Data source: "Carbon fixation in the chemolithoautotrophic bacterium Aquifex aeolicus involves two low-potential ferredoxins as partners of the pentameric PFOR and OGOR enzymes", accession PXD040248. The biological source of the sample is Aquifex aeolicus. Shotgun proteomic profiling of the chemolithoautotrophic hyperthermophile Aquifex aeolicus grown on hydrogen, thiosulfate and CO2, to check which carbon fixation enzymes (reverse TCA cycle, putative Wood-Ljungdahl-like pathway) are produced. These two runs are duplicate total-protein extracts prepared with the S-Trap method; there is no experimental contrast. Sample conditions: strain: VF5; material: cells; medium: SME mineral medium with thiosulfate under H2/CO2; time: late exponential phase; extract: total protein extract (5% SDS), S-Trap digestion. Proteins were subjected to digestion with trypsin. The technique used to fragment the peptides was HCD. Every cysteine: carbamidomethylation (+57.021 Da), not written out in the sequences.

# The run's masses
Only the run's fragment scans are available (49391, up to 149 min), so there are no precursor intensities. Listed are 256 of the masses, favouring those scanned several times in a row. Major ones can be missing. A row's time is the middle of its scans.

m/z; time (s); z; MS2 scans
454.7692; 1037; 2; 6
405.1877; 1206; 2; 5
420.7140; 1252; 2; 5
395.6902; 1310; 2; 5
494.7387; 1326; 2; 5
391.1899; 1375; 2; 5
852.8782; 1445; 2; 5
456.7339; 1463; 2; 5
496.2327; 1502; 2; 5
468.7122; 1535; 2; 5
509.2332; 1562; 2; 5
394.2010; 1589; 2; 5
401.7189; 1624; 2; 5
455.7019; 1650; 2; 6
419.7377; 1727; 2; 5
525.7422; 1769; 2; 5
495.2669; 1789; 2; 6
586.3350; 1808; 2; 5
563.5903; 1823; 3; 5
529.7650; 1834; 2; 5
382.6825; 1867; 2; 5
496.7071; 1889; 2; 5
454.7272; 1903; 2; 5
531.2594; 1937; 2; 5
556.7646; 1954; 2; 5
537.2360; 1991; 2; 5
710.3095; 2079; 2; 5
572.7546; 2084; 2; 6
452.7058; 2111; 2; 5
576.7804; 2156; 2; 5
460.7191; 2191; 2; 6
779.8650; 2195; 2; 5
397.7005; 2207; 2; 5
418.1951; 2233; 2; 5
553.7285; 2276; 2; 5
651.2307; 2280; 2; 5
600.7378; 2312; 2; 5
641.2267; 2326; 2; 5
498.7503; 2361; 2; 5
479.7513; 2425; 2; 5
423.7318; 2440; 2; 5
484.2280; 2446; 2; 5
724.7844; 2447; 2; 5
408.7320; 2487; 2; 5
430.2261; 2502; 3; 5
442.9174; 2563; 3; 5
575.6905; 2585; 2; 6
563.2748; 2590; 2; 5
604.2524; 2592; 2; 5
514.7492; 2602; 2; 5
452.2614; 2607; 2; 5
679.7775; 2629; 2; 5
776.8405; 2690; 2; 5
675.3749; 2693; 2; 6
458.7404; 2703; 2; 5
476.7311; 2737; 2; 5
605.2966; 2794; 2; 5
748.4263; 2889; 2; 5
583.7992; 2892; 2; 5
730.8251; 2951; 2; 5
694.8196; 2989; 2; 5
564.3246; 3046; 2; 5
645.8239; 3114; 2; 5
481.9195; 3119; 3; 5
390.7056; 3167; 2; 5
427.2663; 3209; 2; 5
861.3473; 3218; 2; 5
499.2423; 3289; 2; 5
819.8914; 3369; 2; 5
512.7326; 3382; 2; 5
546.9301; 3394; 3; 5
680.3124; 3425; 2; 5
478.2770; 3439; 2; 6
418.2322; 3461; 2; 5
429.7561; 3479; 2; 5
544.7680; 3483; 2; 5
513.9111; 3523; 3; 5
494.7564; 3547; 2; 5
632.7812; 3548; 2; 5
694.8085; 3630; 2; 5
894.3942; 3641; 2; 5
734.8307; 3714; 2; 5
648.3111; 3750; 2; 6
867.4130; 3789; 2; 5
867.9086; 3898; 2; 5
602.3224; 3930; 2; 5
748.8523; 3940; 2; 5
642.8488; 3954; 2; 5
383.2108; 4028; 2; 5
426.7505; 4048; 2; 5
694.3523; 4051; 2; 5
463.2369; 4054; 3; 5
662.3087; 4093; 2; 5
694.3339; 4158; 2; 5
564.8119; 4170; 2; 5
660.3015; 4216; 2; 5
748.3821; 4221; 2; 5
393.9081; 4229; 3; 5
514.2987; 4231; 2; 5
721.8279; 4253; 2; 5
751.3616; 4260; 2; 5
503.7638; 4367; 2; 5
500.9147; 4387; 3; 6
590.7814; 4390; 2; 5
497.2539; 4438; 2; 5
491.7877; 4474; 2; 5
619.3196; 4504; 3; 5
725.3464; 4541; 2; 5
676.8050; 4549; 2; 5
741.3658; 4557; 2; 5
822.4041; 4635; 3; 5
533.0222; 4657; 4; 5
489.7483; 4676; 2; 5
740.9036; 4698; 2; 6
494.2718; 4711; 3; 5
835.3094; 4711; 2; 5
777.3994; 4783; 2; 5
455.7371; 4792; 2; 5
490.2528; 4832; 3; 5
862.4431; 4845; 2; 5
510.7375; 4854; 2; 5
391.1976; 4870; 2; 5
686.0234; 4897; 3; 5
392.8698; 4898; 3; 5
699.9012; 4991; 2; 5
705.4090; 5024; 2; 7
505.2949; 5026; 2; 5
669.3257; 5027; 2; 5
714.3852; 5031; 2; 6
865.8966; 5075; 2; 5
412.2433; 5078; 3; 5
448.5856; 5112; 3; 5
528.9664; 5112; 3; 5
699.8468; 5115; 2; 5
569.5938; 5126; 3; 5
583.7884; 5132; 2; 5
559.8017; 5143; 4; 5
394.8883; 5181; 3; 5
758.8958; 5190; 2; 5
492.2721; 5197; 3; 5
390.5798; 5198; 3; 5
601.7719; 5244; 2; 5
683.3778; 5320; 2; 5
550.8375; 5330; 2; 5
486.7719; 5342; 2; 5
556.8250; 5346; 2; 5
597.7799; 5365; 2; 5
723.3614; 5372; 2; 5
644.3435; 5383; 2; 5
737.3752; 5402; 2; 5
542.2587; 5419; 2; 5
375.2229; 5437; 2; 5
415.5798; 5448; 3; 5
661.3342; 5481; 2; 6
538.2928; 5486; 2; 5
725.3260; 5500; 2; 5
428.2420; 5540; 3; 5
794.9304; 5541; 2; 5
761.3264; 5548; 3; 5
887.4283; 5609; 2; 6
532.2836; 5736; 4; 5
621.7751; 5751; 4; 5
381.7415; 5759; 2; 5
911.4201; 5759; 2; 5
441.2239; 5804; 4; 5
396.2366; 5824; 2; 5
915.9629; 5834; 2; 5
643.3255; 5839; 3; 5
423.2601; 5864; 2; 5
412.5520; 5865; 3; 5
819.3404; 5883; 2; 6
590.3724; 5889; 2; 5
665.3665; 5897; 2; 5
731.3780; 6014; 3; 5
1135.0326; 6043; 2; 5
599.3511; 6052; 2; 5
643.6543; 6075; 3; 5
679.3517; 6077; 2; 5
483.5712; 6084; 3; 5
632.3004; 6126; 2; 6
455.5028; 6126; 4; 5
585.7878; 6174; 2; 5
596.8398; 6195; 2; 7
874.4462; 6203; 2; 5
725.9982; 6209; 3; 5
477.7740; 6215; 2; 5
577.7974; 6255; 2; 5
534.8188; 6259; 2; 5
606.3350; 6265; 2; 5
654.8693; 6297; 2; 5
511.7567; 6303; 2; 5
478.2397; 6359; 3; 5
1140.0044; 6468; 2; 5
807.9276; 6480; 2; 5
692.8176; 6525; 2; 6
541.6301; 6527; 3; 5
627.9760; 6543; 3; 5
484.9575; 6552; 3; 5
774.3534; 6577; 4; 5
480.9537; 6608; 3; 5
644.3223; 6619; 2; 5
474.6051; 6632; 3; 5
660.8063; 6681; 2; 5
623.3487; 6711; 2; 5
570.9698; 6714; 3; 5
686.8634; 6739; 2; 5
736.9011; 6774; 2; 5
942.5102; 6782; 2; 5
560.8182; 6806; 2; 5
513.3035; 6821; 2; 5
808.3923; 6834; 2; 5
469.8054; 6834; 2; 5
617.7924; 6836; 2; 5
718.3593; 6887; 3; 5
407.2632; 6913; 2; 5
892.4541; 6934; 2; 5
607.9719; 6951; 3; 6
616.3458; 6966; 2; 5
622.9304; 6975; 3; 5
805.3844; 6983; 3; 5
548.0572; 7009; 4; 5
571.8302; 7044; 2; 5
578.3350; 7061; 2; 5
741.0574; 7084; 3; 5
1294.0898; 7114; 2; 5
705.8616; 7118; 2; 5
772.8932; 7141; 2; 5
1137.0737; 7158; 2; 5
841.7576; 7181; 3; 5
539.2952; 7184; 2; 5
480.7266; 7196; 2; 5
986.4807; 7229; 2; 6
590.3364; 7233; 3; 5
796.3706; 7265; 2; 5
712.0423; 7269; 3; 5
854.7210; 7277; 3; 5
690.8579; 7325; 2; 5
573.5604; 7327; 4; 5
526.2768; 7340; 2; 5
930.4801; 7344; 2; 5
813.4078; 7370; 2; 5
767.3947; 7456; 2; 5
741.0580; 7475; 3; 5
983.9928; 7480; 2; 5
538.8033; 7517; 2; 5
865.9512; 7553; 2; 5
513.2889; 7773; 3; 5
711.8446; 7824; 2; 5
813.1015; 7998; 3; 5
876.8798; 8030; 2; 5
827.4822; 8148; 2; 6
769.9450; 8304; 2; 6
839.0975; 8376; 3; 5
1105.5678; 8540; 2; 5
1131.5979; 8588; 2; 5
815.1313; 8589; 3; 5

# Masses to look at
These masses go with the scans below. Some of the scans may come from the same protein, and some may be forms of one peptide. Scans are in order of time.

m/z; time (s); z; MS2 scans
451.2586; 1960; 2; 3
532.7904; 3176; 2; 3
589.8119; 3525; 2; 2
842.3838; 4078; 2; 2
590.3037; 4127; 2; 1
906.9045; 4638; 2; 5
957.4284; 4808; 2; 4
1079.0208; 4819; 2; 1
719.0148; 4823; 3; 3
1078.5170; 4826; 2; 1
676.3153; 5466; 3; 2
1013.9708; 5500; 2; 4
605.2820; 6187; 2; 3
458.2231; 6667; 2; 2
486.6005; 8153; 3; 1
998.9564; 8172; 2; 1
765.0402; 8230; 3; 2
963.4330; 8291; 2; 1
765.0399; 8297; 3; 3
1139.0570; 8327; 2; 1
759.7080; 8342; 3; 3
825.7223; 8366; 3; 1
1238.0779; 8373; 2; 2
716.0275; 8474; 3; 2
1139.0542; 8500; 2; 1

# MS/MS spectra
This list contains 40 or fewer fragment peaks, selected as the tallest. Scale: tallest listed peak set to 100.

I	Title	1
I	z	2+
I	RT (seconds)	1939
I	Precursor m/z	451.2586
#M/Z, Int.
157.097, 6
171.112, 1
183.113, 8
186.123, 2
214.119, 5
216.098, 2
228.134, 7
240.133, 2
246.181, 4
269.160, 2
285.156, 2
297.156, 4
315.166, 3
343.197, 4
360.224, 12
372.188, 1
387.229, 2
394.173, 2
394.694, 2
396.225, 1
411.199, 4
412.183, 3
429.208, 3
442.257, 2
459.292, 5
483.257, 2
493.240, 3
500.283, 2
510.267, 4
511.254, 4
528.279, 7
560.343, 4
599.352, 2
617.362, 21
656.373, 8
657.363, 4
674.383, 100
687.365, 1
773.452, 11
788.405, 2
Fragment ions: 246.181 (y(2) +VK) | 360.224 (y(3) +N) | 459.292 (y(4) +V) | 560.343 (y(5) +T) | 617.362 (y(6) +G) | 674.383 (y(7) +G) | 773.452 (y(8) +V) | 387.229 (y(8)(2+)) | 228.134 (b(3) +GAV) | 285.156 (b(4) +G) | 343.197 (y(3)-NH3) | 599.352 (y(6)-H2O) | 656.373 (y(7)-H2O) | 657.363 (y(7)-NH3) | 442.257 (p-H2O(2+)) | 157.097 (internal VG) | 171.112 (internal AV) | 186.123 (internal VN-CO) | 214.119 (internal VN) | 216.098 (internal GGT) | 297.156 (internal TVN-H2O) | 315.166 (internal TVN) | 372.188 (internal GTVN)
Sequence: GAVGGTVNVK (confidence 0.99)
From: Outer membrane protein c (oprC, O66812)

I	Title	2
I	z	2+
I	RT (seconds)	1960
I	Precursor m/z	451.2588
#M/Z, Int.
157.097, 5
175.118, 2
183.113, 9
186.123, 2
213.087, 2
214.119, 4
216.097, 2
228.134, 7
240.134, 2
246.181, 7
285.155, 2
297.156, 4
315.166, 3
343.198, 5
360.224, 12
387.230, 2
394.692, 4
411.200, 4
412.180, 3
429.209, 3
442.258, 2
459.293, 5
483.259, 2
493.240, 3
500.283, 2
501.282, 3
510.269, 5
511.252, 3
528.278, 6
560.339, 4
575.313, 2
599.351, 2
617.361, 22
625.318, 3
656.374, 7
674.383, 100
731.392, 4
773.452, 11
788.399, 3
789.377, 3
Same precursor as scan 1 and at about the same time. The peaks in common include that scan's y(2), y(3), y(4), y(5), y(6), y(7), y(8) and y(8)(2+).
Fragment ions: 246.181 (y(2) +VK) | 360.224 (y(3) +N) | 459.293 (y(4) +V) | 560.339 (y(5) +T) | 617.361 (y(6) +G) | 674.383 (y(7) +G) | 773.452 (y(8) +V) | 387.230 (y(8)(2+)) | 228.134 (b(3) +GAV) | 285.155 (b(4) +G) | 343.198 (y(3)-NH3) | 599.351 (y(6)-H2O) | 656.374 (y(7)-H2O) | 442.258 (p-H2O(2+)) | 157.097 (internal VG) | 186.123 (internal VN-CO) | 214.119 (internal VN) | 216.097 (internal GGT) | 297.156 (internal TVN-H2O) | 315.166 (internal TVN)
Sequence: GAVGGTVNVK (confidence 0.99)
From: Outer membrane protein c (oprC, O66812)

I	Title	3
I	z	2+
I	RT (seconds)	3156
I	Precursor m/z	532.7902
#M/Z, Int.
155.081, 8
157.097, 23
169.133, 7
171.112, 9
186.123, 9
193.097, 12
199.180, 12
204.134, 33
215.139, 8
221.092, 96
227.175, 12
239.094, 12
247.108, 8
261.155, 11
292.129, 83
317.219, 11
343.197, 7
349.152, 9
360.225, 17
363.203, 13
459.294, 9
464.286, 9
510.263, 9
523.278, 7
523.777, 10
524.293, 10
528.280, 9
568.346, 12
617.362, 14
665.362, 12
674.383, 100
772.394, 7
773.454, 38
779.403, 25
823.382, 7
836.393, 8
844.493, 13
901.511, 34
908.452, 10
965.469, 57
Compared with scan 2, this peptide measures about 163.06 Da heavier. Shared peaks include that scan's y(3), y(4), y(6), y(7) and y(8).
Fragment ions: 360.225 (y(3) +NVK) | 459.294 (y(4) +V) | 617.362 (y(6) +GT) | 674.383 (y(7) +G) | 773.454 (y(8) +V) | 844.493 (y(9) +A) | 901.511 (y(10) +G) | 221.092 (b(2) +YG) | 292.129 (b(3) +A) | 343.197 (y(3)-NH3) | 193.097 (a(2)) | 157.097 (internal VG) | 171.112 (internal AV)
Sequence: YGAVGGTVNVK (confidence 0.99)
From: Outer membrane protein c (oprC, O66812)

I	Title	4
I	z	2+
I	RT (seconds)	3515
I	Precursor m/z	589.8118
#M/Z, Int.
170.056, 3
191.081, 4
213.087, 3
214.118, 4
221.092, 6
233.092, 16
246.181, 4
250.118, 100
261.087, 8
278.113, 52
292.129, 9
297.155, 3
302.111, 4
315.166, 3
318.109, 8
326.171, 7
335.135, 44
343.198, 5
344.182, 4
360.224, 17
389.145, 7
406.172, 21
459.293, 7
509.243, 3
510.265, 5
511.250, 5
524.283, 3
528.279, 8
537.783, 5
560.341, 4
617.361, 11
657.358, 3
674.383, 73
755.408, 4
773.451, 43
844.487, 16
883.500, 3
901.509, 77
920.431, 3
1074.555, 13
Against scan 3, the neutral mass is about 114.04 Da heavier. Recurring here: scan 3's y(3), y(4), y(6), y(7), y(8), y(9) and y(10). Shifted by that mass: scan 3's b(2) to 335.135 (b(3) here), b(3) to 406.172 (b(4) here).
Fragment ions: 246.181 (y(2) +VK) | 360.224 (y(3) +N) | 459.293 (y(4) +V) | 560.341 (y(5) +T) | 617.361 (y(6) +G) | 674.383 (y(7) +G) | 773.451 (y(8) +V) | 844.487 (y(9) +A) | 901.509 (y(10) +G) | 278.113 (b(2) +NY) | 335.135 (b(3) +G) | 406.172 (b(4) +A) | 343.198 (y(3)-NH3) | 657.358 (y(7)-NH3) | 883.500 (y(10)-H2O) | 261.087 (b(2)-NH3) | 318.109 (b(3)-NH3) | 389.145 (b(4)-NH3) | 250.118 (a(2)) | 214.118 (internal VN) | 221.092 (internal YG) | 292.129 (internal YGA) | 297.155 (internal TVN-H2O) | 315.166 (internal TVN)
Sequence: NYGAVGGTVNVK (confidence 0.99)
From: Outer membrane protein c (oprC, O66812)

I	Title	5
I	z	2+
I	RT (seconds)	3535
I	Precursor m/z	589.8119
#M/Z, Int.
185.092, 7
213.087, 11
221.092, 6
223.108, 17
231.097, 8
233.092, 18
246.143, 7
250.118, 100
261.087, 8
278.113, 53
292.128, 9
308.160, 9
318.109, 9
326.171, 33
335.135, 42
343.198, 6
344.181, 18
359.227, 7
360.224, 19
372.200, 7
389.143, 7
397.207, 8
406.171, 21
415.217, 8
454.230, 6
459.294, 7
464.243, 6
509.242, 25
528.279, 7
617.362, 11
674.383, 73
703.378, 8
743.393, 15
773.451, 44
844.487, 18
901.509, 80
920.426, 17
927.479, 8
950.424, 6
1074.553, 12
Same precursor as scan 4 and at about the same time. Recurring here: scan 4's b(4), y(3), y(4), y(6), y(7), y(8), y(9) and y(10).
Fragment ions: 360.224 (y(3) +NVK) | 459.294 (y(4) +V) | 617.362 (y(6) +GT) | 674.383 (y(7) +G) | 773.451 (y(8) +V) | 844.487 (y(9) +A) | 901.509 (y(10) +G) | 278.113 (b(2) +NY) | 335.135 (b(3) +G) | 406.171 (b(4) +A) | 343.198 (y(3)-NH3) | 261.087 (b(2)-NH3) | 318.109 (b(3)-NH3) | 389.143 (b(4)-NH3) | 250.118 (a(2)) | 221.092 (internal YG) | 292.128 (internal YGA)
Sequence: NYGAVGGTVNVK (confidence 0.99)
From: Outer membrane protein c (oprC, O66812)

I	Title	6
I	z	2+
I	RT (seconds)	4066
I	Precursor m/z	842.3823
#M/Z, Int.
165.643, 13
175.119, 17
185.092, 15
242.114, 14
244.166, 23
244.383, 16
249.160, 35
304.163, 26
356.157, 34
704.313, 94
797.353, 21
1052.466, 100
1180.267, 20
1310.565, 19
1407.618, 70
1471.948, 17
Fragment ions: 175.119 (y(1) +R) | 304.163 (y(2) +E) | 1052.466 (y(9)) | 1310.565 (y(12) +SGN) | 1407.618 (y(13) +P) | 704.313 (y(13)(2+)) | 249.160 (a(2)) | 185.092 (internal PS) | 242.114 (internal PSG) | 356.157 (internal PSGN)
Sequence: IYPSGNPSAYSQDER (confidence 0.90)
From: Outer membrane protein c (oprC, O66812)

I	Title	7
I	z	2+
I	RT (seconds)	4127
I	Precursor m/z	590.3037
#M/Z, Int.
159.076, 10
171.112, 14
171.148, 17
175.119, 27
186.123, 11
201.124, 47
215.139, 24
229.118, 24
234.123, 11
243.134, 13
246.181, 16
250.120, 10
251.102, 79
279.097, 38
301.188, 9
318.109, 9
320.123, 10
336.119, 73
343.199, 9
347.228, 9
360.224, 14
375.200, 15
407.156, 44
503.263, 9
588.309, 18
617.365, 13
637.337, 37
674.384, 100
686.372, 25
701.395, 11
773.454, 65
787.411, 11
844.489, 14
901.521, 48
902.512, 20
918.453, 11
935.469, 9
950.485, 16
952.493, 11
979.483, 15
Against scan 5, this peptide measures about 0.98 Da heavier. The peaks in common include that scan's y(3), y(6), y(7), y(8) and y(9). Shifted by that mass: scan 5's b(2) to 279.097, b(3) to 336.119, b(4) to 407.156.
Fragment ions: 246.181 (y(2) +VK) | 360.224 (y(3) +N) | 617.365 (y(6) +GTV) | 674.384 (y(7) +G) | 773.454 (y(8) +V) | 844.489 (y(9) +A) | 279.097 (b(2) +N[Deamidated]Y) | 336.119 (b(3) +G) | 407.156 (b(4) +A) | 343.199 (y(3)-NH3) | 318.109 (b(3)-H2O) | 251.102 (a(2)) | 159.076 (internal GT) | 171.112 (internal AV) | 201.124 (internal TV)
Sequence: N[Deamidated]YGAVGGTVNVK (confidence 0.98)
From: Outer membrane protein c (oprC, O66812)

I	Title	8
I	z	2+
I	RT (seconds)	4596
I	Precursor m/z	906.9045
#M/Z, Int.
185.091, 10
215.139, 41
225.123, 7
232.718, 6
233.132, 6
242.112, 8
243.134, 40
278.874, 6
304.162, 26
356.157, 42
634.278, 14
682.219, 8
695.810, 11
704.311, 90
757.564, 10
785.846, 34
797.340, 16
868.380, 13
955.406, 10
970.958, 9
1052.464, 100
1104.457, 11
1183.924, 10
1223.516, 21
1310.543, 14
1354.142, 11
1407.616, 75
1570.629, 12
Relative to scan 6, the neutral mass is about 129.04 Da heavier. The peaks in common include scan 6's y(2), y(9), y(12), y(13) and y(13)(2+).
Fragment ions: 304.162 (y(2) +ER) | 634.278 (y(5) +SQD) | 797.340 (y(6) +Y) | 868.380 (y(7) +A) | 955.406 (y(8) +S) | 1052.464 (y(9) +P) | 1223.516 (y(11) +GN) | 1310.543 (y(12) +S) | 1407.616 (y(13) +P) | 704.311 (y(13)(2+)) | 785.846 (y(14)(2+) +Y) | 243.134 (b(2) +EI) | 225.123 (b(2)-H2O) | 215.139 (a(2)) | 185.091 (internal PS) | 242.112 (internal PSG) | 356.157 (internal PSGN)
Sequence: EIYPSGNPSAYSQDER (confidence 0.99)
From: Outer membrane protein c (oprC, O66812)

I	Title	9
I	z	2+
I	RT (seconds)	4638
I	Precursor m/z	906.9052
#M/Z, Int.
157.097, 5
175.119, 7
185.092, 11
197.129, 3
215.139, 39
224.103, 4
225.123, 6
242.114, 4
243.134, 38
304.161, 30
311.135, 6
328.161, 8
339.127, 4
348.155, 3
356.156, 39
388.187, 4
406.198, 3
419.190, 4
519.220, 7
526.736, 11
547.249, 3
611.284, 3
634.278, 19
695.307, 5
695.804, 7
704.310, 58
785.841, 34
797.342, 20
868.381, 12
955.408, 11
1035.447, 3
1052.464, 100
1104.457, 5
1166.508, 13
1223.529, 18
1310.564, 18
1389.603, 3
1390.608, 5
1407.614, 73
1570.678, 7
The same precursor as scan 8. The peaks in common include scan 8's y(7), y(8), y(9), y(11), y(12), y(13), y(13)(2+) and y(14)(2+).
Fragment ions: 175.119 (y(1) +R) | 304.161 (y(2) +E) | 419.190 (y(3) +D) | 547.249 (y(4) +Q) | 634.278 (y(5) +S) | 797.342 (y(6) +Y) | 868.381 (y(7) +A) | 955.408 (y(8) +S) | 1052.464 (y(9) +P) | 526.736 (y(9)(2+)) | 1166.508 (y(10) +N) | 1223.529 (y(11) +G) | 1310.564 (y(12) +S) | 1407.614 (y(13) +P) | 704.310 (y(13)(2+)) | 1570.678 (y(14) +Y) | 785.841 (y(14)(2+)) | 243.134 (b(2) +EI) | 406.198 (b(3) +Y) | 1035.447 (y(9)-NH3) | 1389.603 (y(13)-H2O) | 695.307 (y(13)-H2O(2+)) | 695.804 (y(13)-NH3(2+)) | 225.123 (b(2)-H2O) | 388.187 (b(3)-H2O) | 215.139 (a(2)) | 157.097 (internal PS-CO) | 185.092 (internal PS) | 224.103 (internal PSG-H2O) | 242.114 (internal PSG) | 348.155 (internal YPS) | 356.156 (internal PSGN) | 1390.608 (y(13)-H2O isotope)
Sequence: EIYPSGNPSAYSQDER (confidence 0.99)
From: Outer membrane protein c (oprC, O66812)

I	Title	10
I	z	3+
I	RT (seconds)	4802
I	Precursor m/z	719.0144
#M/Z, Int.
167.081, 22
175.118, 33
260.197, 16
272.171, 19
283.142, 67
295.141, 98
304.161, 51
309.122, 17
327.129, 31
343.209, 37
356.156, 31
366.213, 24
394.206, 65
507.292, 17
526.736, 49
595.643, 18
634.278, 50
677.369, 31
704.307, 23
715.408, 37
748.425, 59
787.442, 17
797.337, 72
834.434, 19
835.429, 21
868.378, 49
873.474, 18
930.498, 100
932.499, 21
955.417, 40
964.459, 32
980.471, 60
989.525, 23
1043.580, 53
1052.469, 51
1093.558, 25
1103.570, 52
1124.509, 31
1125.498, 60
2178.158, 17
Against scan 9, this peptide measures about 342.23 Da heavier. Shared peaks include that scan's y(2), y(5), y(6), y(7), y(8), y(9), y(9)(2+) and y(13)(2+). Moved by the same mass: that scan's b(3) to 748.425 (b(6) here).
Fragment ions: 175.118 (y(1) +R) | 304.161 (y(2) +E) | 634.278 (y(5) +SQD) | 797.337 (y(6) +Y) | 868.378 (y(7) +A) | 955.417 (y(8) +S) | 1052.469 (y(9) +P) | 526.736 (y(9)(2+)) | 704.307 (y(13)(2+)) | 748.425 (b(6)) | 932.499 (b(8) +PS) | 989.525 (b(9) +G) | 1103.570 (b(10) +N) | 356.156 (internal PSGN)
Sequence: KITEIYPSGNPSAYSQDER (confidence 0.99)
From: Outer membrane protein c (oprC, O66812)

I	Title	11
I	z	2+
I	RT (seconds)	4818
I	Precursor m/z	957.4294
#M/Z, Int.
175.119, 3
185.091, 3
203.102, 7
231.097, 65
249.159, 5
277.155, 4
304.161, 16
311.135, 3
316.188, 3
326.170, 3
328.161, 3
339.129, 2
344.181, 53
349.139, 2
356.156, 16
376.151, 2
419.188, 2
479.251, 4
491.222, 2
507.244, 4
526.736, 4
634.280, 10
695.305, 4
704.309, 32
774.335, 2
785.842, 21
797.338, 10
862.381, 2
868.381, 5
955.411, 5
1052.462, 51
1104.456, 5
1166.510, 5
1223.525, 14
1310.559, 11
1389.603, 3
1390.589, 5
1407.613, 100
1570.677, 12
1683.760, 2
Against scan 9, the neutral mass is about 101.05 Da heavier. Shared peaks include that scan's y(9)(2+), y(10), y(11), y(12), y(13), y(13)(2+), y(14) and y(14)(2+). Shifted by that mass: that scan's b(2) to 344.181 (b(3) here), b(3) to 507.244 (b(4) here).
Fragment ions: 175.119 (y(1) +R) | 304.161 (y(2) +E) | 419.188 (y(3) +D) | 634.280 (y(5) +SQ) | 797.338 (y(6) +Y) | 868.381 (y(7) +A) | 955.411 (y(8) +S) | 1052.462 (y(9) +P) | 526.736 (y(9)(2+)) | 1166.510 (y(10) +N) | 1223.525 (y(11) +G) | 1310.559 (y(12) +S) | 1407.613 (y(13) +P) | 704.309 (y(13)(2+)) | 1570.677 (y(14) +Y) | 785.842 (y(14)(2+)) | 1683.760 (y(15) +I) | 231.097 (b(2) +TE) | 344.181 (b(3) +I) | 507.244 (b(4) +Y) | 1389.603 (y(13)-H2O) | 1390.589 (y(13)-NH3) | 695.305 (y(13)-H2O(2+)) | 326.170 (b(3)-H2O) | 203.102 (a(2)) | 316.188 (a(3)) | 479.251 (a(4)) | 185.091 (internal PS) | 249.159 (internal IY-CO) | 277.155 (internal IY) | 356.156 (internal PSGN)
Sequence: TEIYPSGNPSAYSQDER (confidence 0.99)
From: Outer membrane protein c (oprC, O66812)

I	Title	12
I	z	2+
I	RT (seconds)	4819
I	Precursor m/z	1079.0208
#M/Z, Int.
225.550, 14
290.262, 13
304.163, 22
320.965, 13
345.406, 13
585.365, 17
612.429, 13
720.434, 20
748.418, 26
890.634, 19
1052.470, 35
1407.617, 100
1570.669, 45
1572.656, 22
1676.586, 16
Fragment ions: 304.163 (y(2) +ER) | 1052.470 (y(9)) | 1407.617 (y(13)) | 1570.669 (y(14) +Y) | 585.365 (b(5)) | 748.418 (b(6) +Y) | 720.434 (a(6))
Sequence: KITEIYPSGNPSAYSQDER picked at isotope +2 (confidence 0.60)
From: Outer membrane protein c (oprC, O66812), if the peptide is right

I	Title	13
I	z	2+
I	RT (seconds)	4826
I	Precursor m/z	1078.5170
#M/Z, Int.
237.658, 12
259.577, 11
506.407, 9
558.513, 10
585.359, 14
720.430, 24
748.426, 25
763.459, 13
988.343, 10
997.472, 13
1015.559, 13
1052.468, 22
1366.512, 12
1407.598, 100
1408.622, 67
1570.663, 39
Fragment ions: 1052.468 (y(9)) | 1407.598 (y(13)) | 1570.663 (y(14) +Y) | 585.359 (b(5)) | 748.426 (b(6) +Y) | 720.430 (a(6))
Sequence: KITEIYPSGNPSAYSQDER picked at isotope +1 (confidence 0.60)
From: Outer membrane protein c (oprC, O66812), if the peptide is right

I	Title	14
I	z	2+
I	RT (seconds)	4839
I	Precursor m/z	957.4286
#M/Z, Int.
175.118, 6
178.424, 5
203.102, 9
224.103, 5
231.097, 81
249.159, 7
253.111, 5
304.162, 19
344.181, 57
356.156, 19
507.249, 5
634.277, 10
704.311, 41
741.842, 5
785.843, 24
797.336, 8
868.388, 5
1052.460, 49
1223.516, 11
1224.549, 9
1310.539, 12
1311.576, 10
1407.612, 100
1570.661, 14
The same precursor as scan 11 and at about the same time. Shared peaks include that scan's y(7), y(9), y(11), y(12), y(13), y(13)(2+), y(14) and y(14)(2+).
Fragment ions: 175.118 (y(1) +R) | 304.162 (y(2) +E) | 634.277 (y(5) +SQD) | 797.336 (y(6) +Y) | 868.388 (y(7) +A) | 1052.460 (y(9) +PS) | 1223.516 (y(11) +GN) | 1310.539 (y(12) +S) | 1407.612 (y(13) +P) | 704.311 (y(13)(2+)) | 1570.661 (y(14) +Y) | 785.843 (y(14)(2+)) | 231.097 (b(2) +TE) | 344.181 (b(3) +I) | 507.249 (b(4) +Y) | 203.102 (a(2)) | 356.156 (internal PSGN)
Sequence: TEIYPSGNPSAYSQDER (confidence 0.99)
From: Outer membrane protein c (oprC, O66812)

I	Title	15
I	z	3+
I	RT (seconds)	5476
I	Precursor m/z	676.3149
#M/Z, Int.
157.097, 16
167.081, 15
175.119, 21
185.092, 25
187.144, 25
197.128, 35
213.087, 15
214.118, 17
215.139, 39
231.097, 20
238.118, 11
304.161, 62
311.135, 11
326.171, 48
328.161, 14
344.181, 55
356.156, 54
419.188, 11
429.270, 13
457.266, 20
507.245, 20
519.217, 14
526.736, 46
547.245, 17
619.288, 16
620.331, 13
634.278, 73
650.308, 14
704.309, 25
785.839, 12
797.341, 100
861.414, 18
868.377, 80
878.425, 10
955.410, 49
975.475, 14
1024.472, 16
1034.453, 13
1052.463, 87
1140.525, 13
Against scan 11, the neutral mass is about 113.08 Da heavier. Shared peaks include scan 11's y(5), y(6), y(7), y(8), y(9), y(9)(2+), y(13)(2+) and y(14)(2+). Shifted by that mass: scan 11's b(2) to 344.181 (b(3) here), b(3) to 457.266 (b(4) here), b(4) to 620.331 (b(5) here).
Fragment ions: 175.119 (y(1) +R) | 304.161 (y(2) +E) | 419.188 (y(3) +D) | 547.245 (y(4) +Q) | 634.278 (y(5) +S) | 797.341 (y(6) +Y) | 868.377 (y(7) +A) | 955.410 (y(8) +S) | 1052.463 (y(9) +P) | 526.736 (y(9)(2+)) | 704.309 (y(13)(2+)) | 785.839 (y(14)(2+) +Y) | 215.139 (b(2) +IT) | 344.181 (b(3) +E) | 457.266 (b(4) +I) | 620.331 (b(5) +Y) | 975.475 (b(9)) | 1034.453 (y(9)-H2O) | 197.128 (b(2)-H2O) | 326.171 (b(3)-H2O) | 187.144 (a(2)) | 429.270 (a(4)) | 157.097 (internal PS-CO) | 167.081 (internal PS-H2O) | 185.092 (internal PS) | 213.087 (internal TE-H2O) | 231.097 (internal TE) | 356.156 (internal PSGN) | 507.245 (internal TEIY)
Sequence: ITEIYPSGNPSAYSQDER (confidence 0.99)
From: Outer membrane protein c (oprC, O66812)

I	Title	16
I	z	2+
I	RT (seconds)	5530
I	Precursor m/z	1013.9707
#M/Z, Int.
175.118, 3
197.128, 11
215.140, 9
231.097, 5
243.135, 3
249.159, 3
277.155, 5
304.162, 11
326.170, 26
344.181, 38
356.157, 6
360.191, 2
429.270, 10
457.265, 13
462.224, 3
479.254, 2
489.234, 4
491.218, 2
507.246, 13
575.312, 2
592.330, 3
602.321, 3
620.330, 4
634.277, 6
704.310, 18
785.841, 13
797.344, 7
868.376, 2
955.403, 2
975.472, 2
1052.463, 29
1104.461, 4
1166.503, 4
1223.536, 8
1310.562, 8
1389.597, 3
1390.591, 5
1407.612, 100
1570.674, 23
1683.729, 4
Same neutral mass as scan 15, at another charge. The peaks in common include that scan's y(2), y(5), y(6), y(7), y(8), y(9), y(13)(2+) and y(14)(2+).
Fragment ions: 175.118 (y(1) +R) | 304.162 (y(2) +E) | 634.277 (y(5) +SQD) | 797.344 (y(6) +Y) | 868.376 (y(7) +A) | 955.403 (y(8) +S) | 1052.463 (y(9) +P) | 1166.503 (y(10) +N) | 1223.536 (y(11) +G) | 1310.562 (y(12) +S) | 1407.612 (y(13) +P) | 704.310 (y(13)(2+)) | 1570.674 (y(14) +Y) | 785.841 (y(14)(2+)) | 215.140 (b(2) +IT) | 344.181 (b(3) +E) | 457.265 (b(4) +I) | 620.330 (b(5) +Y) | 975.472 (b(9)) | 1389.597 (y(13)-H2O) | 1390.591 (y(13)-NH3) | 197.128 (b(2)-H2O) | 326.170 (b(3)-H2O) | 602.321 (b(5)-H2O) | 429.270 (a(4)) | 592.330 (a(5)) | 231.097 (internal TE) | 243.135 (internal EI) | 249.159 (internal IY-CO) | 277.155 (internal IY) | 356.157 (internal PSGN) | 507.246 (internal TEIY)
Sequence: ITEIYPSGNPSAYSQDER (confidence 0.99)
From: Outer membrane protein c (oprC, O66812)

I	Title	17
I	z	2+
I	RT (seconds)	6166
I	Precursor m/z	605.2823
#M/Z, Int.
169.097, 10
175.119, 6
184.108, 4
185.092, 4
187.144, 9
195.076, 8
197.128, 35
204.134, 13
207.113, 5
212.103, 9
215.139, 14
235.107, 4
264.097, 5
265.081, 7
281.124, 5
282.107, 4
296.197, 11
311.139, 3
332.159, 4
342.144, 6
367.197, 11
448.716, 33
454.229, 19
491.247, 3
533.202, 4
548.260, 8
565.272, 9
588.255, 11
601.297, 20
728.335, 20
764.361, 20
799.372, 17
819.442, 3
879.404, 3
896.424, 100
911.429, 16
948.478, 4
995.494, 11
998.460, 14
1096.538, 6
Fragment ions: 204.134 (y(2) +GK) | 367.197 (y(3) +Y) | 454.229 (y(4) +S) | 601.297 (y(5) +F) | 764.361 (y(6) +Y) | 911.429 (y(7) +F) | 998.460 (y(8) +S) | 548.260 (y(9)(2+) +P) | 212.103 (b(2) +NP) | 195.076 (b(2)-NH3) | 281.124 (b(3)-H2O) | 282.107 (b(3)-NH3) | 184.108 (a(2)) | 332.159 (internal PSF)
Sequence: NPSFYFSYGK (confidence 0.99)
From: Outer membrane protein c (oprC, O66812)

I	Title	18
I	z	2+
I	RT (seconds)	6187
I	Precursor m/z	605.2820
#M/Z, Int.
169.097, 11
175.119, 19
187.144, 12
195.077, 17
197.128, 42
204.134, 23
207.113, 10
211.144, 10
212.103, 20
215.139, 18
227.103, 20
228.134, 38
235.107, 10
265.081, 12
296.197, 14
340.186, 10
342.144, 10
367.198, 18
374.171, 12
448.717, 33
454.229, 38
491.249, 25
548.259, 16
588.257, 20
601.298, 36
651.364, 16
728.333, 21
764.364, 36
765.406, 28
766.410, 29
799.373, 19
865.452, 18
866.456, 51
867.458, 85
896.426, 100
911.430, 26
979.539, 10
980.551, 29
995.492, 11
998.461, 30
The same precursor as scan 17 and at about the same time. The peaks in common include scan 17's y(2), y(3), y(4), y(5), y(6), y(7), y(8) and y(9)(2+).
Fragment ions: 204.134 (y(2) +GK) | 367.198 (y(3) +Y) | 454.229 (y(4) +S) | 601.298 (y(5) +F) | 764.364 (y(6) +Y) | 911.430 (y(7) +F) | 998.461 (y(8) +S) | 548.259 (y(9)(2+) +P) | 212.103 (b(2) +NP) | 374.171 (y(6)-NH3(2+)) | 195.077 (b(2)-NH3)
Sequence: NPSFYFSYGK (confidence 0.99)
From: Outer membrane protein c (oprC, O66812)

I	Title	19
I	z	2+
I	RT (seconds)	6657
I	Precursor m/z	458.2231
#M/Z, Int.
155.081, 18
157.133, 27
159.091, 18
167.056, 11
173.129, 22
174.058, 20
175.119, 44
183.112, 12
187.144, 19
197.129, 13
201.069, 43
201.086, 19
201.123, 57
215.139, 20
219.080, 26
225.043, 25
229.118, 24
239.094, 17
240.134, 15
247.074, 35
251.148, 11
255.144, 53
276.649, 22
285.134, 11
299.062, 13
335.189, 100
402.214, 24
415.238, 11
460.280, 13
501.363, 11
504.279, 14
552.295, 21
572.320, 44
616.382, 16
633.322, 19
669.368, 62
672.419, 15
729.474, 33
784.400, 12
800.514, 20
Fragment ions: 255.144 (y(2) +HV) | 402.214 (y(3) +F) | 572.320 (y(5) +GI) | 669.368 (y(6) +P) | 335.189 (y(6)(2+)) | 784.400 (y(7) +D) | 247.074 (b(2) +MD) | 219.080 (a(2)) | 552.295 (internal PGIFH)
Sequence: MDPGIFHV (confidence 0.99)
From: Outer membrane protein c (oprC, O66812)

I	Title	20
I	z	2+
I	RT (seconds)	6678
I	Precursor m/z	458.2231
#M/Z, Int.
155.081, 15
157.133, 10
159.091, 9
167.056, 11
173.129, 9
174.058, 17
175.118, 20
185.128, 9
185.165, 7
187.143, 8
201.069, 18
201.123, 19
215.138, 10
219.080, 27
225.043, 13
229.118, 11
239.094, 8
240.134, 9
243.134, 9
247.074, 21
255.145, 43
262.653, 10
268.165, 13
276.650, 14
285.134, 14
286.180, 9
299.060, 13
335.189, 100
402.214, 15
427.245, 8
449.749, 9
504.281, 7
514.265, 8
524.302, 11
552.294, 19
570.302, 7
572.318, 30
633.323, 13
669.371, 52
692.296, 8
Same precursor as scan 19 and at about the same time. Recurring here: scan 19's b(2), y(2), y(3), y(5), y(6) and y(6)(2+).
Fragment ions: 255.145 (y(2) +HV) | 402.214 (y(3) +F) | 572.318 (y(5) +GI) | 669.371 (y(6) +P) | 335.189 (y(6)(2+)) | 247.074 (b(2) +MD) | 219.080 (a(2)) | 155.081 (internal PG) | 268.165 (internal PGI) | 285.134 (internal FH) | 552.294 (internal PGIFH)
Sequence: MDPGIFHV (confidence 0.95)
From: Outer membrane protein c (oprC, O66812)

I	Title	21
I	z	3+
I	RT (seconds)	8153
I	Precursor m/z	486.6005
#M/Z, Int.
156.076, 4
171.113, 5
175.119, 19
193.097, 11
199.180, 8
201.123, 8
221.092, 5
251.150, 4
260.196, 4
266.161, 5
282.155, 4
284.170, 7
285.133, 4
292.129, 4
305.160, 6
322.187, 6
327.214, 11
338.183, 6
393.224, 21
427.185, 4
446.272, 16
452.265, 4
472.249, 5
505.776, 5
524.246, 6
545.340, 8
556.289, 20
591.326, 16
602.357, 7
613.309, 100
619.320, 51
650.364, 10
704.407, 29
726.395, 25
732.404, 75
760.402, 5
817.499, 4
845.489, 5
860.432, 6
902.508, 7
Fragment ions: 175.119 (y(1) +R) | 322.187 (y(2) +F) | 393.224 (y(3) +A) | 556.289 (y(4) +Y) | 613.309 (y(5) +G) | 726.395 (y(6) +I) | 472.249 (b(4)) | 619.320 (b(5) +F) | 732.404 (b(6) +L) | 845.489 (b(7) +I) | 902.508 (b(8) +G) | 305.160 (y(2)-NH3) | 591.326 (a(5)) | 704.407 (a(6)) | 171.113 (internal IG) | 193.097 (internal GY-CO) | 201.123 (internal LS) | 221.092 (internal GY) | 292.129 (internal GYA)
Sequence: DRLSFLIGYAFR (confidence 0.99)
From: Outer membrane protein c (oprC, O66812)

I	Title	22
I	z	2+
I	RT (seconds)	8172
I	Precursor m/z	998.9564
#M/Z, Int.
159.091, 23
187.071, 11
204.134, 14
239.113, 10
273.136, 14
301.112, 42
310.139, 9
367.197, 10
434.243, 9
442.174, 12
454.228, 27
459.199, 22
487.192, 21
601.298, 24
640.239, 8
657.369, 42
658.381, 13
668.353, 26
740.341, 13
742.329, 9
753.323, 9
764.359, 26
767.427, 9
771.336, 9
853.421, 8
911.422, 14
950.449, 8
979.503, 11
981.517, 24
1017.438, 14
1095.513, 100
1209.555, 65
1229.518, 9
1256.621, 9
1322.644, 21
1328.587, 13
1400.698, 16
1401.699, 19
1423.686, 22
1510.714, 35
Compared with scan 17, the neutral mass is about 787.35 Da heavier. The peaks in common include that scan's y(2), y(3), y(4), y(5), y(6) and y(7).
Fragment ions: 204.134 (y(2) +GK) | 367.197 (y(3) +Y) | 454.228 (y(4) +S) | 601.298 (y(5) +F) | 764.359 (y(6) +Y) | 911.422 (y(7) +F) | 1095.513 (y(9) +PS) | 1209.555 (y(10) +N) | 1322.644 (y(11) +I) | 1423.686 (y(12) +T) | 1510.714 (y(13) +S) | 187.071 (b(2) +AD) | 301.112 (b(3) +N) | 487.192 (b(4) +W) | 771.336 (b(7)-NH3) | 459.199 (a(4)) | 159.091 (W immonium)
Sequence: ADNWSTINPSFYFSYGK (confidence 0.99)
From: Outer membrane protein c (oprC, O66812)

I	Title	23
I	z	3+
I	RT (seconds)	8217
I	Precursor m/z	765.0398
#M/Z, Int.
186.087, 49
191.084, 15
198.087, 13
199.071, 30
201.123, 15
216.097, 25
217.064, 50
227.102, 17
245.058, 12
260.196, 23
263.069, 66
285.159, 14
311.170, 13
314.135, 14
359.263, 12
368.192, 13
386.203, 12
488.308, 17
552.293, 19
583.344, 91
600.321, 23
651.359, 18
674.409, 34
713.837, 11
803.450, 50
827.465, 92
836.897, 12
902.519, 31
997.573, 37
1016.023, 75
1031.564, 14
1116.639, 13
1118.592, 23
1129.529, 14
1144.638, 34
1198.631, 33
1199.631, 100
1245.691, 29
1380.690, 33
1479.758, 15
Fragment ions: 260.196 (y(2) +IK) | 359.263 (y(3) +V) | 488.308 (y(4) +E) | 674.409 (y(6) +SV) | 803.450 (y(7) +E) | 902.519 (y(8) +V) | 1031.564 (y(9) +E) | 1118.592 (y(10) +S) | 1380.690 (y(12) +DF) | 1479.758 (y(13) +V) | 1016.023 (y(18)(2+)) | 263.069 (b(2) +M[Oxidation]D) | 199.071 (b(2)-CH4SO) | 245.058 (b(2)-H2O) | 552.293 (internal PGIFH) | 651.359 (internal PGIFHV)
Sequence: M[Oxidation]DPGIFHVDFSEVESVEVIK (confidence 0.99)
From: Outer membrane protein c (oprC, O66812)
Another precursor seems to contribute: ANVTFGLPFPPEIK, charge 2, m/z 765.42; its peaks: 186.087 (b(2)) | 386.203 (b(4)) | 583.344 (y(5)) | 827.465 (y(7)) | 997.573 (y(9)) | 1144.638 (y(10)) | 1245.691 (y(11))

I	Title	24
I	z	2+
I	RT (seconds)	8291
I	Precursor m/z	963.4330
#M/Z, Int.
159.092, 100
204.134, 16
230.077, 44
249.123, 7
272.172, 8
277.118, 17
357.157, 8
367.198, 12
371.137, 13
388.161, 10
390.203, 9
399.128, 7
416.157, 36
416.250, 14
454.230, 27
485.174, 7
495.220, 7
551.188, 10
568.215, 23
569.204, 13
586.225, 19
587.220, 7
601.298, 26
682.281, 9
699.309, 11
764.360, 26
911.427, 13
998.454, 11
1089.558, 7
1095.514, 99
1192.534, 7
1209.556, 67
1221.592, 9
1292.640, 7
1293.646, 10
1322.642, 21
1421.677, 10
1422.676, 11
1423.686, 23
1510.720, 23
Relative to scan 22, this peptide measures about 71.05 Da lighter. Recurring here: scan 22's y(5), y(6), y(7), y(9), y(10), y(11), y(12) and y(13).
Fragment ions: 204.134 (y(2) +GK) | 367.198 (y(3) +Y) | 454.230 (y(4) +S) | 601.298 (y(5) +F) | 764.360 (y(6) +Y) | 911.427 (y(7) +F) | 998.454 (y(8) +S) | 1095.514 (y(9) +P) | 1209.556 (y(10) +N) | 1322.642 (y(11) +I) | 1423.686 (y(12) +T) | 1510.720 (y(13) +S) | 230.077 (b(2) +DN) | 416.157 (b(3) +W) | 1192.534 (y(10)-NH3) | 399.128 (b(3)-NH3) | 485.174 (b(4)-H2O) | 586.225 (b(5)-H2O) | 699.309 (b(6)-H2O) | 388.161 (a(3)) | 495.220 (internal PSFY) | 159.092 (W immonium)
Sequence: DNWSTINPSFYFSYGK (confidence 0.90)
From: Outer membrane protein c (oprC, O66812)

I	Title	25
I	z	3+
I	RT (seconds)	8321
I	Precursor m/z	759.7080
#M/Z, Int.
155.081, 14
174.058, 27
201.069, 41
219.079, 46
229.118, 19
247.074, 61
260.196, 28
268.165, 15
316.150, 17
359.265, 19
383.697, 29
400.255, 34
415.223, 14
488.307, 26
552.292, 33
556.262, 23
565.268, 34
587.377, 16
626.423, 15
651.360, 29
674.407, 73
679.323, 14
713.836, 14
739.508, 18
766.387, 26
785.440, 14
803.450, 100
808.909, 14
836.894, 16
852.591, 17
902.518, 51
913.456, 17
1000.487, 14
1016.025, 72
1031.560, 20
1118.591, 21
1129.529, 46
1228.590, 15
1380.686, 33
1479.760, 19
Against scan 23, this peptide measures about 16.00 Da lighter. Recurring here: scan 23's y(6), y(7), y(8), y(9), y(10), y(12), y(13) and y(18)(2+). Shifted by that mass: that scan's b(2) to 247.074.
Fragment ions: 260.196 (y(2) +IK) | 359.265 (y(3) +V) | 488.307 (y(4) +E) | 587.377 (y(5) +V) | 674.407 (y(6) +S) | 803.450 (y(7) +E) | 902.518 (y(8) +V) | 1031.560 (y(9) +E) | 1118.591 (y(10) +S) | 1380.686 (y(12) +DF) | 1479.760 (y(13) +V) | 808.909 (y(14)(2+) +H) | 1016.025 (y(18)(2+)) | 247.074 (b(2) +MD) | 785.440 (y(7)-H2O) | 219.079 (a(2)) | 155.081 (internal PG) | 229.118 (internal EV) | 268.165 (internal PGI) | 316.150 (internal SEV) | 552.292 (internal PGIFH) | 651.360 (internal PGIFHV)
Sequence: MDPGIFHVDFSEVESVEVIK (confidence 0.99)
From: Outer membrane protein c (oprC, O66812)

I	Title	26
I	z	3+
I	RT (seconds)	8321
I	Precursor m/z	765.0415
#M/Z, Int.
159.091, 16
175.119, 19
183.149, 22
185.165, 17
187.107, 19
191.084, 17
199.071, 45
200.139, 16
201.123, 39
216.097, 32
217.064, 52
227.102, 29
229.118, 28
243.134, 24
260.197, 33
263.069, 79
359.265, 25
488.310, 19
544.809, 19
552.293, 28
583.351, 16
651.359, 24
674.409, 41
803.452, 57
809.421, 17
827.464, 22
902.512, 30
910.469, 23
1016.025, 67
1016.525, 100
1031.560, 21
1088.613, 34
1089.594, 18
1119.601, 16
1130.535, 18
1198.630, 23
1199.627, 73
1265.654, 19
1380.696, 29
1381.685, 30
Same precursor as scan 23, but 2 min later. Shared peaks include scan 23's y(3), y(4), y(6), y(7), y(8), y(9), y(12) and y(18)(2+).
Fragment ions: 260.197 (y(2) +IK) | 359.265 (y(3) +V) | 488.310 (y(4) +E) | 674.409 (y(6) +SV) | 803.452 (y(7) +E) | 902.512 (y(8) +V) | 1031.560 (y(9) +E) | 1265.654 (y(11) +FS) | 1380.696 (y(12) +D) | 1016.025 (y(18)(2+)) | 263.069 (b(2) +M[Oxidation]D) | 199.071 (b(2)-CH4SO) | 552.293 (internal PGIFH) | 651.359 (internal PGIFHV) | 1016.525 (y(18)(2+) isotope)
Sequence: M[Oxidation]DPGIFHVDFSEVESVEVIK (confidence 0.99)
From: Outer membrane protein c (oprC, O66812)

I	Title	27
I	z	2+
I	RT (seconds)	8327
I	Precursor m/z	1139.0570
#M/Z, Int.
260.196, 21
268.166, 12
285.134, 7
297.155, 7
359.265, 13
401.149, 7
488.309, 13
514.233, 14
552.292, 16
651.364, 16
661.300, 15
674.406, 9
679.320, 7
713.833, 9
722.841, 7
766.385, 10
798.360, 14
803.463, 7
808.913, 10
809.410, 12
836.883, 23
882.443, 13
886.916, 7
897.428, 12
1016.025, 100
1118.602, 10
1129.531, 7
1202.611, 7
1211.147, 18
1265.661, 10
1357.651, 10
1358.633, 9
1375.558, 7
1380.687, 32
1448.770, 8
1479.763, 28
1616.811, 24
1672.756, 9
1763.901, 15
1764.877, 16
The same neutral mass as scan 25, at another charge and at about the same time. Shared peaks include that scan's y(3), y(4), y(6), y(10), y(12), y(13), y(14)(2+) and y(18)(2+).
Fragment ions: 260.196 (y(2) +IK) | 359.265 (y(3) +V) | 488.309 (y(4) +E) | 674.406 (y(6) +SV) | 1118.602 (y(10)) | 1265.661 (y(11) +F) | 1380.687 (y(12) +D) | 1479.763 (y(13) +V) | 1616.811 (y(14) +H) | 808.913 (y(14)(2+)) | 1763.901 (y(15) +F) | 882.443 (y(15)(2+)) | 1016.025 (y(18)(2+) +PGI) | 401.149 (b(4)) | 514.233 (b(5) +I) | 661.300 (b(6) +F) | 798.360 (b(7) +H) | 897.428 (b(8) +V) | 268.166 (internal PGI) | 285.134 (internal FH) | 552.292 (internal PGIFH) | 651.364 (internal PGIFHV) | 809.410 (y(14)(2+) isotope)
Sequence: MDPGIFHVDFSEVESVEVIK (confidence 0.99)
From: Outer membrane protein c (oprC, O66812)

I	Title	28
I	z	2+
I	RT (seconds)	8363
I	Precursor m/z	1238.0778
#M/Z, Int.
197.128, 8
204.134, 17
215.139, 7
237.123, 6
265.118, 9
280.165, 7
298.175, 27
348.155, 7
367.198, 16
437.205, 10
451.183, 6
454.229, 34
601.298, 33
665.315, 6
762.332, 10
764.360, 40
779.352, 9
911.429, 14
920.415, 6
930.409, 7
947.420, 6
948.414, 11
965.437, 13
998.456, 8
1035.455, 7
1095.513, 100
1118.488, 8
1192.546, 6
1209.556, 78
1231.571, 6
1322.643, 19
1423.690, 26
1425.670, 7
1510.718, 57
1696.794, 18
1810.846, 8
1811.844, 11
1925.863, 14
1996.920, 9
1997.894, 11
Compared with scan 22, the neutral mass is about 478.24 Da heavier. Shared peaks include that scan's y(5), y(6), y(7), y(9), y(10), y(11), y(12) and y(13). Moved by the same mass: scan 22's b(2) to 665.315 (b(6) here), b(3) to 779.352 (b(7) here), b(4) to 965.437 (b(8) here).
Fragment ions: 204.134 (y(2) +GK) | 367.198 (y(3) +Y) | 454.229 (y(4) +S) | 601.298 (y(5) +F) | 764.360 (y(6) +Y) | 911.429 (y(7) +F) | 998.456 (y(8) +S) | 1095.513 (y(9) +P) | 1209.556 (y(10) +N) | 1322.643 (y(11) +I) | 1423.690 (y(12) +T) | 1510.718 (y(13) +S) | 1696.794 (y(14) +W) | 1810.846 (y(15) +N) | 1925.863 (y(16) +D) | 1996.920 (y(17) +A) | 215.139 (b(2) +IT) | 665.315 (b(6)) | 779.352 (b(7) +N) | 965.437 (b(8) +W) | 437.205 (y(4)-NH3) | 197.128 (b(2)-H2O) | 298.175 (b(3)-H2O) | 762.332 (b(7)-NH3) | 947.420 (b(8)-H2O) | 948.414 (b(8)-NH3) | 237.123 (internal TY-CO) | 265.118 (internal TY) | 451.183 (internal TYAD) | 1811.844 (y(15) isotope)
Sequence: ITTYADNWSTINPSFYFSYGK (confidence 0.99)
From: Outer membrane protein c (oprC, O66812)

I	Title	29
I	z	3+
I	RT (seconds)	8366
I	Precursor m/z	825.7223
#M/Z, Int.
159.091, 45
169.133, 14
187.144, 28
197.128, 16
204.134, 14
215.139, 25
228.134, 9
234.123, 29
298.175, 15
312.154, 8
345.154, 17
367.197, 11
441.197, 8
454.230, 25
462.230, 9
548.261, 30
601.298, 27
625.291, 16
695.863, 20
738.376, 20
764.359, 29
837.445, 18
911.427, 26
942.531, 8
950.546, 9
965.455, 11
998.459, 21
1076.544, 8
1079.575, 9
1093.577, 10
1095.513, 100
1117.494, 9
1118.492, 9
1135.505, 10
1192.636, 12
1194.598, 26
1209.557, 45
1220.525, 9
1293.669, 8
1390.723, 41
The same neutral mass as scan 28, at another charge and at about the same time. Recurring here: scan 28's y(3), y(4), y(5), y(6), y(7), y(8), y(9) and y(10).
Fragment ions: 204.134 (y(2) +GK) | 367.197 (y(3) +Y) | 454.230 (y(4) +S) | 601.298 (y(5) +F) | 764.359 (y(6) +Y) | 911.427 (y(7) +F) | 998.459 (y(8) +S) | 1095.513 (y(9) +P) | 548.261 (y(9)(2+)) | 1209.557 (y(10) +N) | 215.139 (b(2) +IT) | 197.128 (b(2)-H2O) | 298.175 (b(3)-H2O) | 1135.505 (b(10)-H2O) | 187.144 (a(2)) | 228.134 (internal IN) | 159.091 (W immonium)
Sequence: ITTYADNWSTINPSFYFSYGK (confidence 0.99)
From: Outer membrane protein c (oprC, O66812)
Another precursor seems to contribute: NFPVDELVLYASER, charge 2, m/z 826.42; its peaks: 462.230 (y(4)) | 625.291 (y(5)) | 738.376 (y(6)) | 837.445 (y(7)) | 1079.575 (y(9)) | 1194.598 (y(10)) | 1293.669 (y(11)) | 1390.723 (y(12))

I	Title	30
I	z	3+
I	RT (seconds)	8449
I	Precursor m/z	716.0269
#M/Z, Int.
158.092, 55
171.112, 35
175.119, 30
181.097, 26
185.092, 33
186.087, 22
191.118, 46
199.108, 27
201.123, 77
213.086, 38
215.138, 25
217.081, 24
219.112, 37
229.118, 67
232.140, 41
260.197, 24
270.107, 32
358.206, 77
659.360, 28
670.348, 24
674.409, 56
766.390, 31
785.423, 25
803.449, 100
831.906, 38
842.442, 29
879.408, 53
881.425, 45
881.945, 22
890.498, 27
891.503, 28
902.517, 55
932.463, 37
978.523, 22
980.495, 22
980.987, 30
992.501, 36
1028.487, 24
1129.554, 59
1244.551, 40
Compared with scan 27, this peptide measures about 131.04 Da lighter. Recurring here: scan 27's y(2) and y(6). Moved by the same mass: that scan's b(4) to 270.107 (b(3) here), b(8) to 766.390 (b(7) here).
Fragment ions: 260.197 (y(2) +IK) | 674.409 (y(6)) | 803.449 (y(7) +E) | 902.517 (y(8) +V) | 213.086 (b(2) +DP) | 270.107 (b(3) +G) | 766.390 (b(7)) | 881.425 (b(8) +D) | 1028.487 (b(9) +F) | 1244.551 (b(11) +SE) | 185.092 (a(2))
Sequence: DPGIFHVDFSEVESVEVIK (confidence 0.99)
From: Outer membrane protein c (oprC, O66812)

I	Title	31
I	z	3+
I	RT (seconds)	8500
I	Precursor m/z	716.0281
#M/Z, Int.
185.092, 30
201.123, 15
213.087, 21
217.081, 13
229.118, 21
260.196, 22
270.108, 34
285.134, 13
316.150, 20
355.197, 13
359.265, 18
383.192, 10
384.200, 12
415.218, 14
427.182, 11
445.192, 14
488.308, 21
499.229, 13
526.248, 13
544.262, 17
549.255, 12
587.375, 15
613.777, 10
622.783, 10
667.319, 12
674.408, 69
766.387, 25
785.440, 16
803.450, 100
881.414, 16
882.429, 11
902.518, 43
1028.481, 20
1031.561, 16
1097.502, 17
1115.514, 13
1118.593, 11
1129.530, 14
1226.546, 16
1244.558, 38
The same precursor as scan 30. Shared peaks include that scan's b(7), b(8), b(9), b(11), y(2), y(6), y(7) and y(8).
Fragment ions: 260.196 (y(2) +IK) | 359.265 (y(3) +V) | 488.308 (y(4) +E) | 587.375 (y(5) +V) | 674.408 (y(6) +S) | 803.450 (y(7) +E) | 902.518 (y(8) +V) | 1031.561 (y(9) +E) | 1118.593 (y(10) +S) | 213.087 (b(2) +DP) | 270.108 (b(3) +G) | 383.192 (b(4) +I) | 667.319 (b(6) +FH) | 766.387 (b(7) +V) | 881.414 (b(8) +D) | 1028.481 (b(9) +F) | 1115.514 (b(10) +S) | 1244.558 (b(11) +E) | 622.783 (b(11)(2+)) | 785.440 (y(7)-H2O) | 1097.502 (b(10)-H2O) | 549.255 (b(10)-H2O(2+)) | 1226.546 (b(11)-H2O) | 613.777 (b(11)-H2O(2+)) | 185.092 (a(2)) | 355.197 (a(4)) | 201.123 (internal EV-CO) | 217.081 (internal SE) | 229.118 (internal EV) | 285.134 (internal FH) | 316.150 (internal SEV) | 384.200 (internal FHV) | 415.218 (internal VESV) | 445.192 (internal SEVE) | 499.229 (internal FHVD)
Sequence: DPGIFHVDFSEVESVEVIK (confidence 0.99)
From: Outer membrane protein c (oprC, O66812)

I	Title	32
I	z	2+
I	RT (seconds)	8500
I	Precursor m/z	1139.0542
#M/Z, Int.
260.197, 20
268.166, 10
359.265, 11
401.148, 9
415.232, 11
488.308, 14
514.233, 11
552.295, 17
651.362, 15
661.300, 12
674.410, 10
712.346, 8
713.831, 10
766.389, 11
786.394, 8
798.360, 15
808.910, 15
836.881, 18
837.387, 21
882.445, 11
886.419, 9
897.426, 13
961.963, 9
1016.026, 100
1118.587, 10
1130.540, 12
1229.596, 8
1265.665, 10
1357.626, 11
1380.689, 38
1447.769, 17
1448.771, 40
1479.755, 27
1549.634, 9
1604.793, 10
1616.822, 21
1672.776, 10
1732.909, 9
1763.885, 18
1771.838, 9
The same precursor as scan 27, but 3 min later. Shared peaks include scan 27's y(11), y(12), y(13), y(14), y(14)(2+), y(15), y(15)(2+) and y(18)(2+).
Fragment ions: 260.197 (y(2) +IK) | 359.265 (y(3) +V) | 488.308 (y(4) +E) | 674.410 (y(6) +SV) | 1118.587 (y(10)) | 1265.665 (y(11) +F) | 1380.689 (y(12) +D) | 1479.755 (y(13) +V) | 1616.822 (y(14) +H) | 808.910 (y(14)(2+)) | 1763.885 (y(15) +F) | 882.445 (y(15)(2+)) | 1016.026 (y(18)(2+) +PGI) | 401.148 (b(4)) | 514.233 (b(5) +I) | 661.300 (b(6) +F) | 798.360 (b(7) +H) | 897.426 (b(8) +V) | 1130.540 (p-NH3(2+)) | 268.166 (internal PGI) | 415.232 (internal PGIF) | 552.295 (internal PGIFH) | 651.362 (internal PGIFHV)
Sequence: MDPGIFHVDFSEVESVEVIK (confidence 0.99)
From: Outer membrane protein c (oprC, O66812)

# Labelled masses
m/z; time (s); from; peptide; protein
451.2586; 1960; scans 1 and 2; GAVGGTVNVK; oprC
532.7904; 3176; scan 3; YGAVGGTVNVK; oprC
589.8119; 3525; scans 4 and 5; NYGAVGGTVNVK; oprC
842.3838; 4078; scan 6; IYPSGNPSAYSQDER; oprC
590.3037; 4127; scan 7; N[Deamidated]YGAVGGTVNVK; oprC
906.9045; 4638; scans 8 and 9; EIYPSGNPSAYSQDER; oprC
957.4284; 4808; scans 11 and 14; TEIYPSGNPSAYSQDER; oprC
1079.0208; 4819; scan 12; KITEIYPSGNPSAYSQDER picked at isotope +2 (uncertain); oprC, if the peptide is right
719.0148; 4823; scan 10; KITEIYPSGNPSAYSQDER; oprC
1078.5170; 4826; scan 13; KITEIYPSGNPSAYSQDER picked at isotope +1 (uncertain); oprC, if the peptide is right
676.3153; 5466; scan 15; ITEIYPSGNPSAYSQDER; oprC
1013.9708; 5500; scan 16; ITEIYPSGNPSAYSQDER; oprC
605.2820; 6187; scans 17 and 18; NPSFYFSYGK; oprC
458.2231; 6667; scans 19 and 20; MDPGIFHV; oprC
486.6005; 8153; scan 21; DRLSFLIGYAFR; oprC
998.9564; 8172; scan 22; ADNWSTINPSFYFSYGK; oprC
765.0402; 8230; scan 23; M[Oxidation]DPGIFHVDFSEVESVEVIK; oprC
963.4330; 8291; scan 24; DNWSTINPSFYFSYGK; oprC
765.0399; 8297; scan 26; M[Oxidation]DPGIFHVDFSEVESVEVIK; oprC
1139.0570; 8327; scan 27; MDPGIFHVDFSEVESVEVIK; oprC
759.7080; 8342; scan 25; MDPGIFHVDFSEVESVEVIK; oprC
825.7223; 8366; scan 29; ITTYADNWSTINPSFYFSYGK; oprC
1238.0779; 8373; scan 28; ITTYADNWSTINPSFYFSYGK; oprC
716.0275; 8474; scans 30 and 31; DPGIFHVDFSEVESVEVIK; oprC
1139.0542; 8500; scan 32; MDPGIFHVDFSEVESVEVIK; oprC

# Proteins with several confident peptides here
- Scans 1, 2, 3, 4, 5, 6, 7, 8, 9, 10, 11, 14, 15, 16, 17, 18, 19, 20, 21, 22, 23, 24, 25, 26, 27, 28, 29, 30, 31 and 32: 16 peptides of Outer membrane protein c (oprC, O66812). These scans cover residues 96-115, 122-133, 145-177 and 189-207 of its 680 residues. Scans 12 and 13 may belong here too.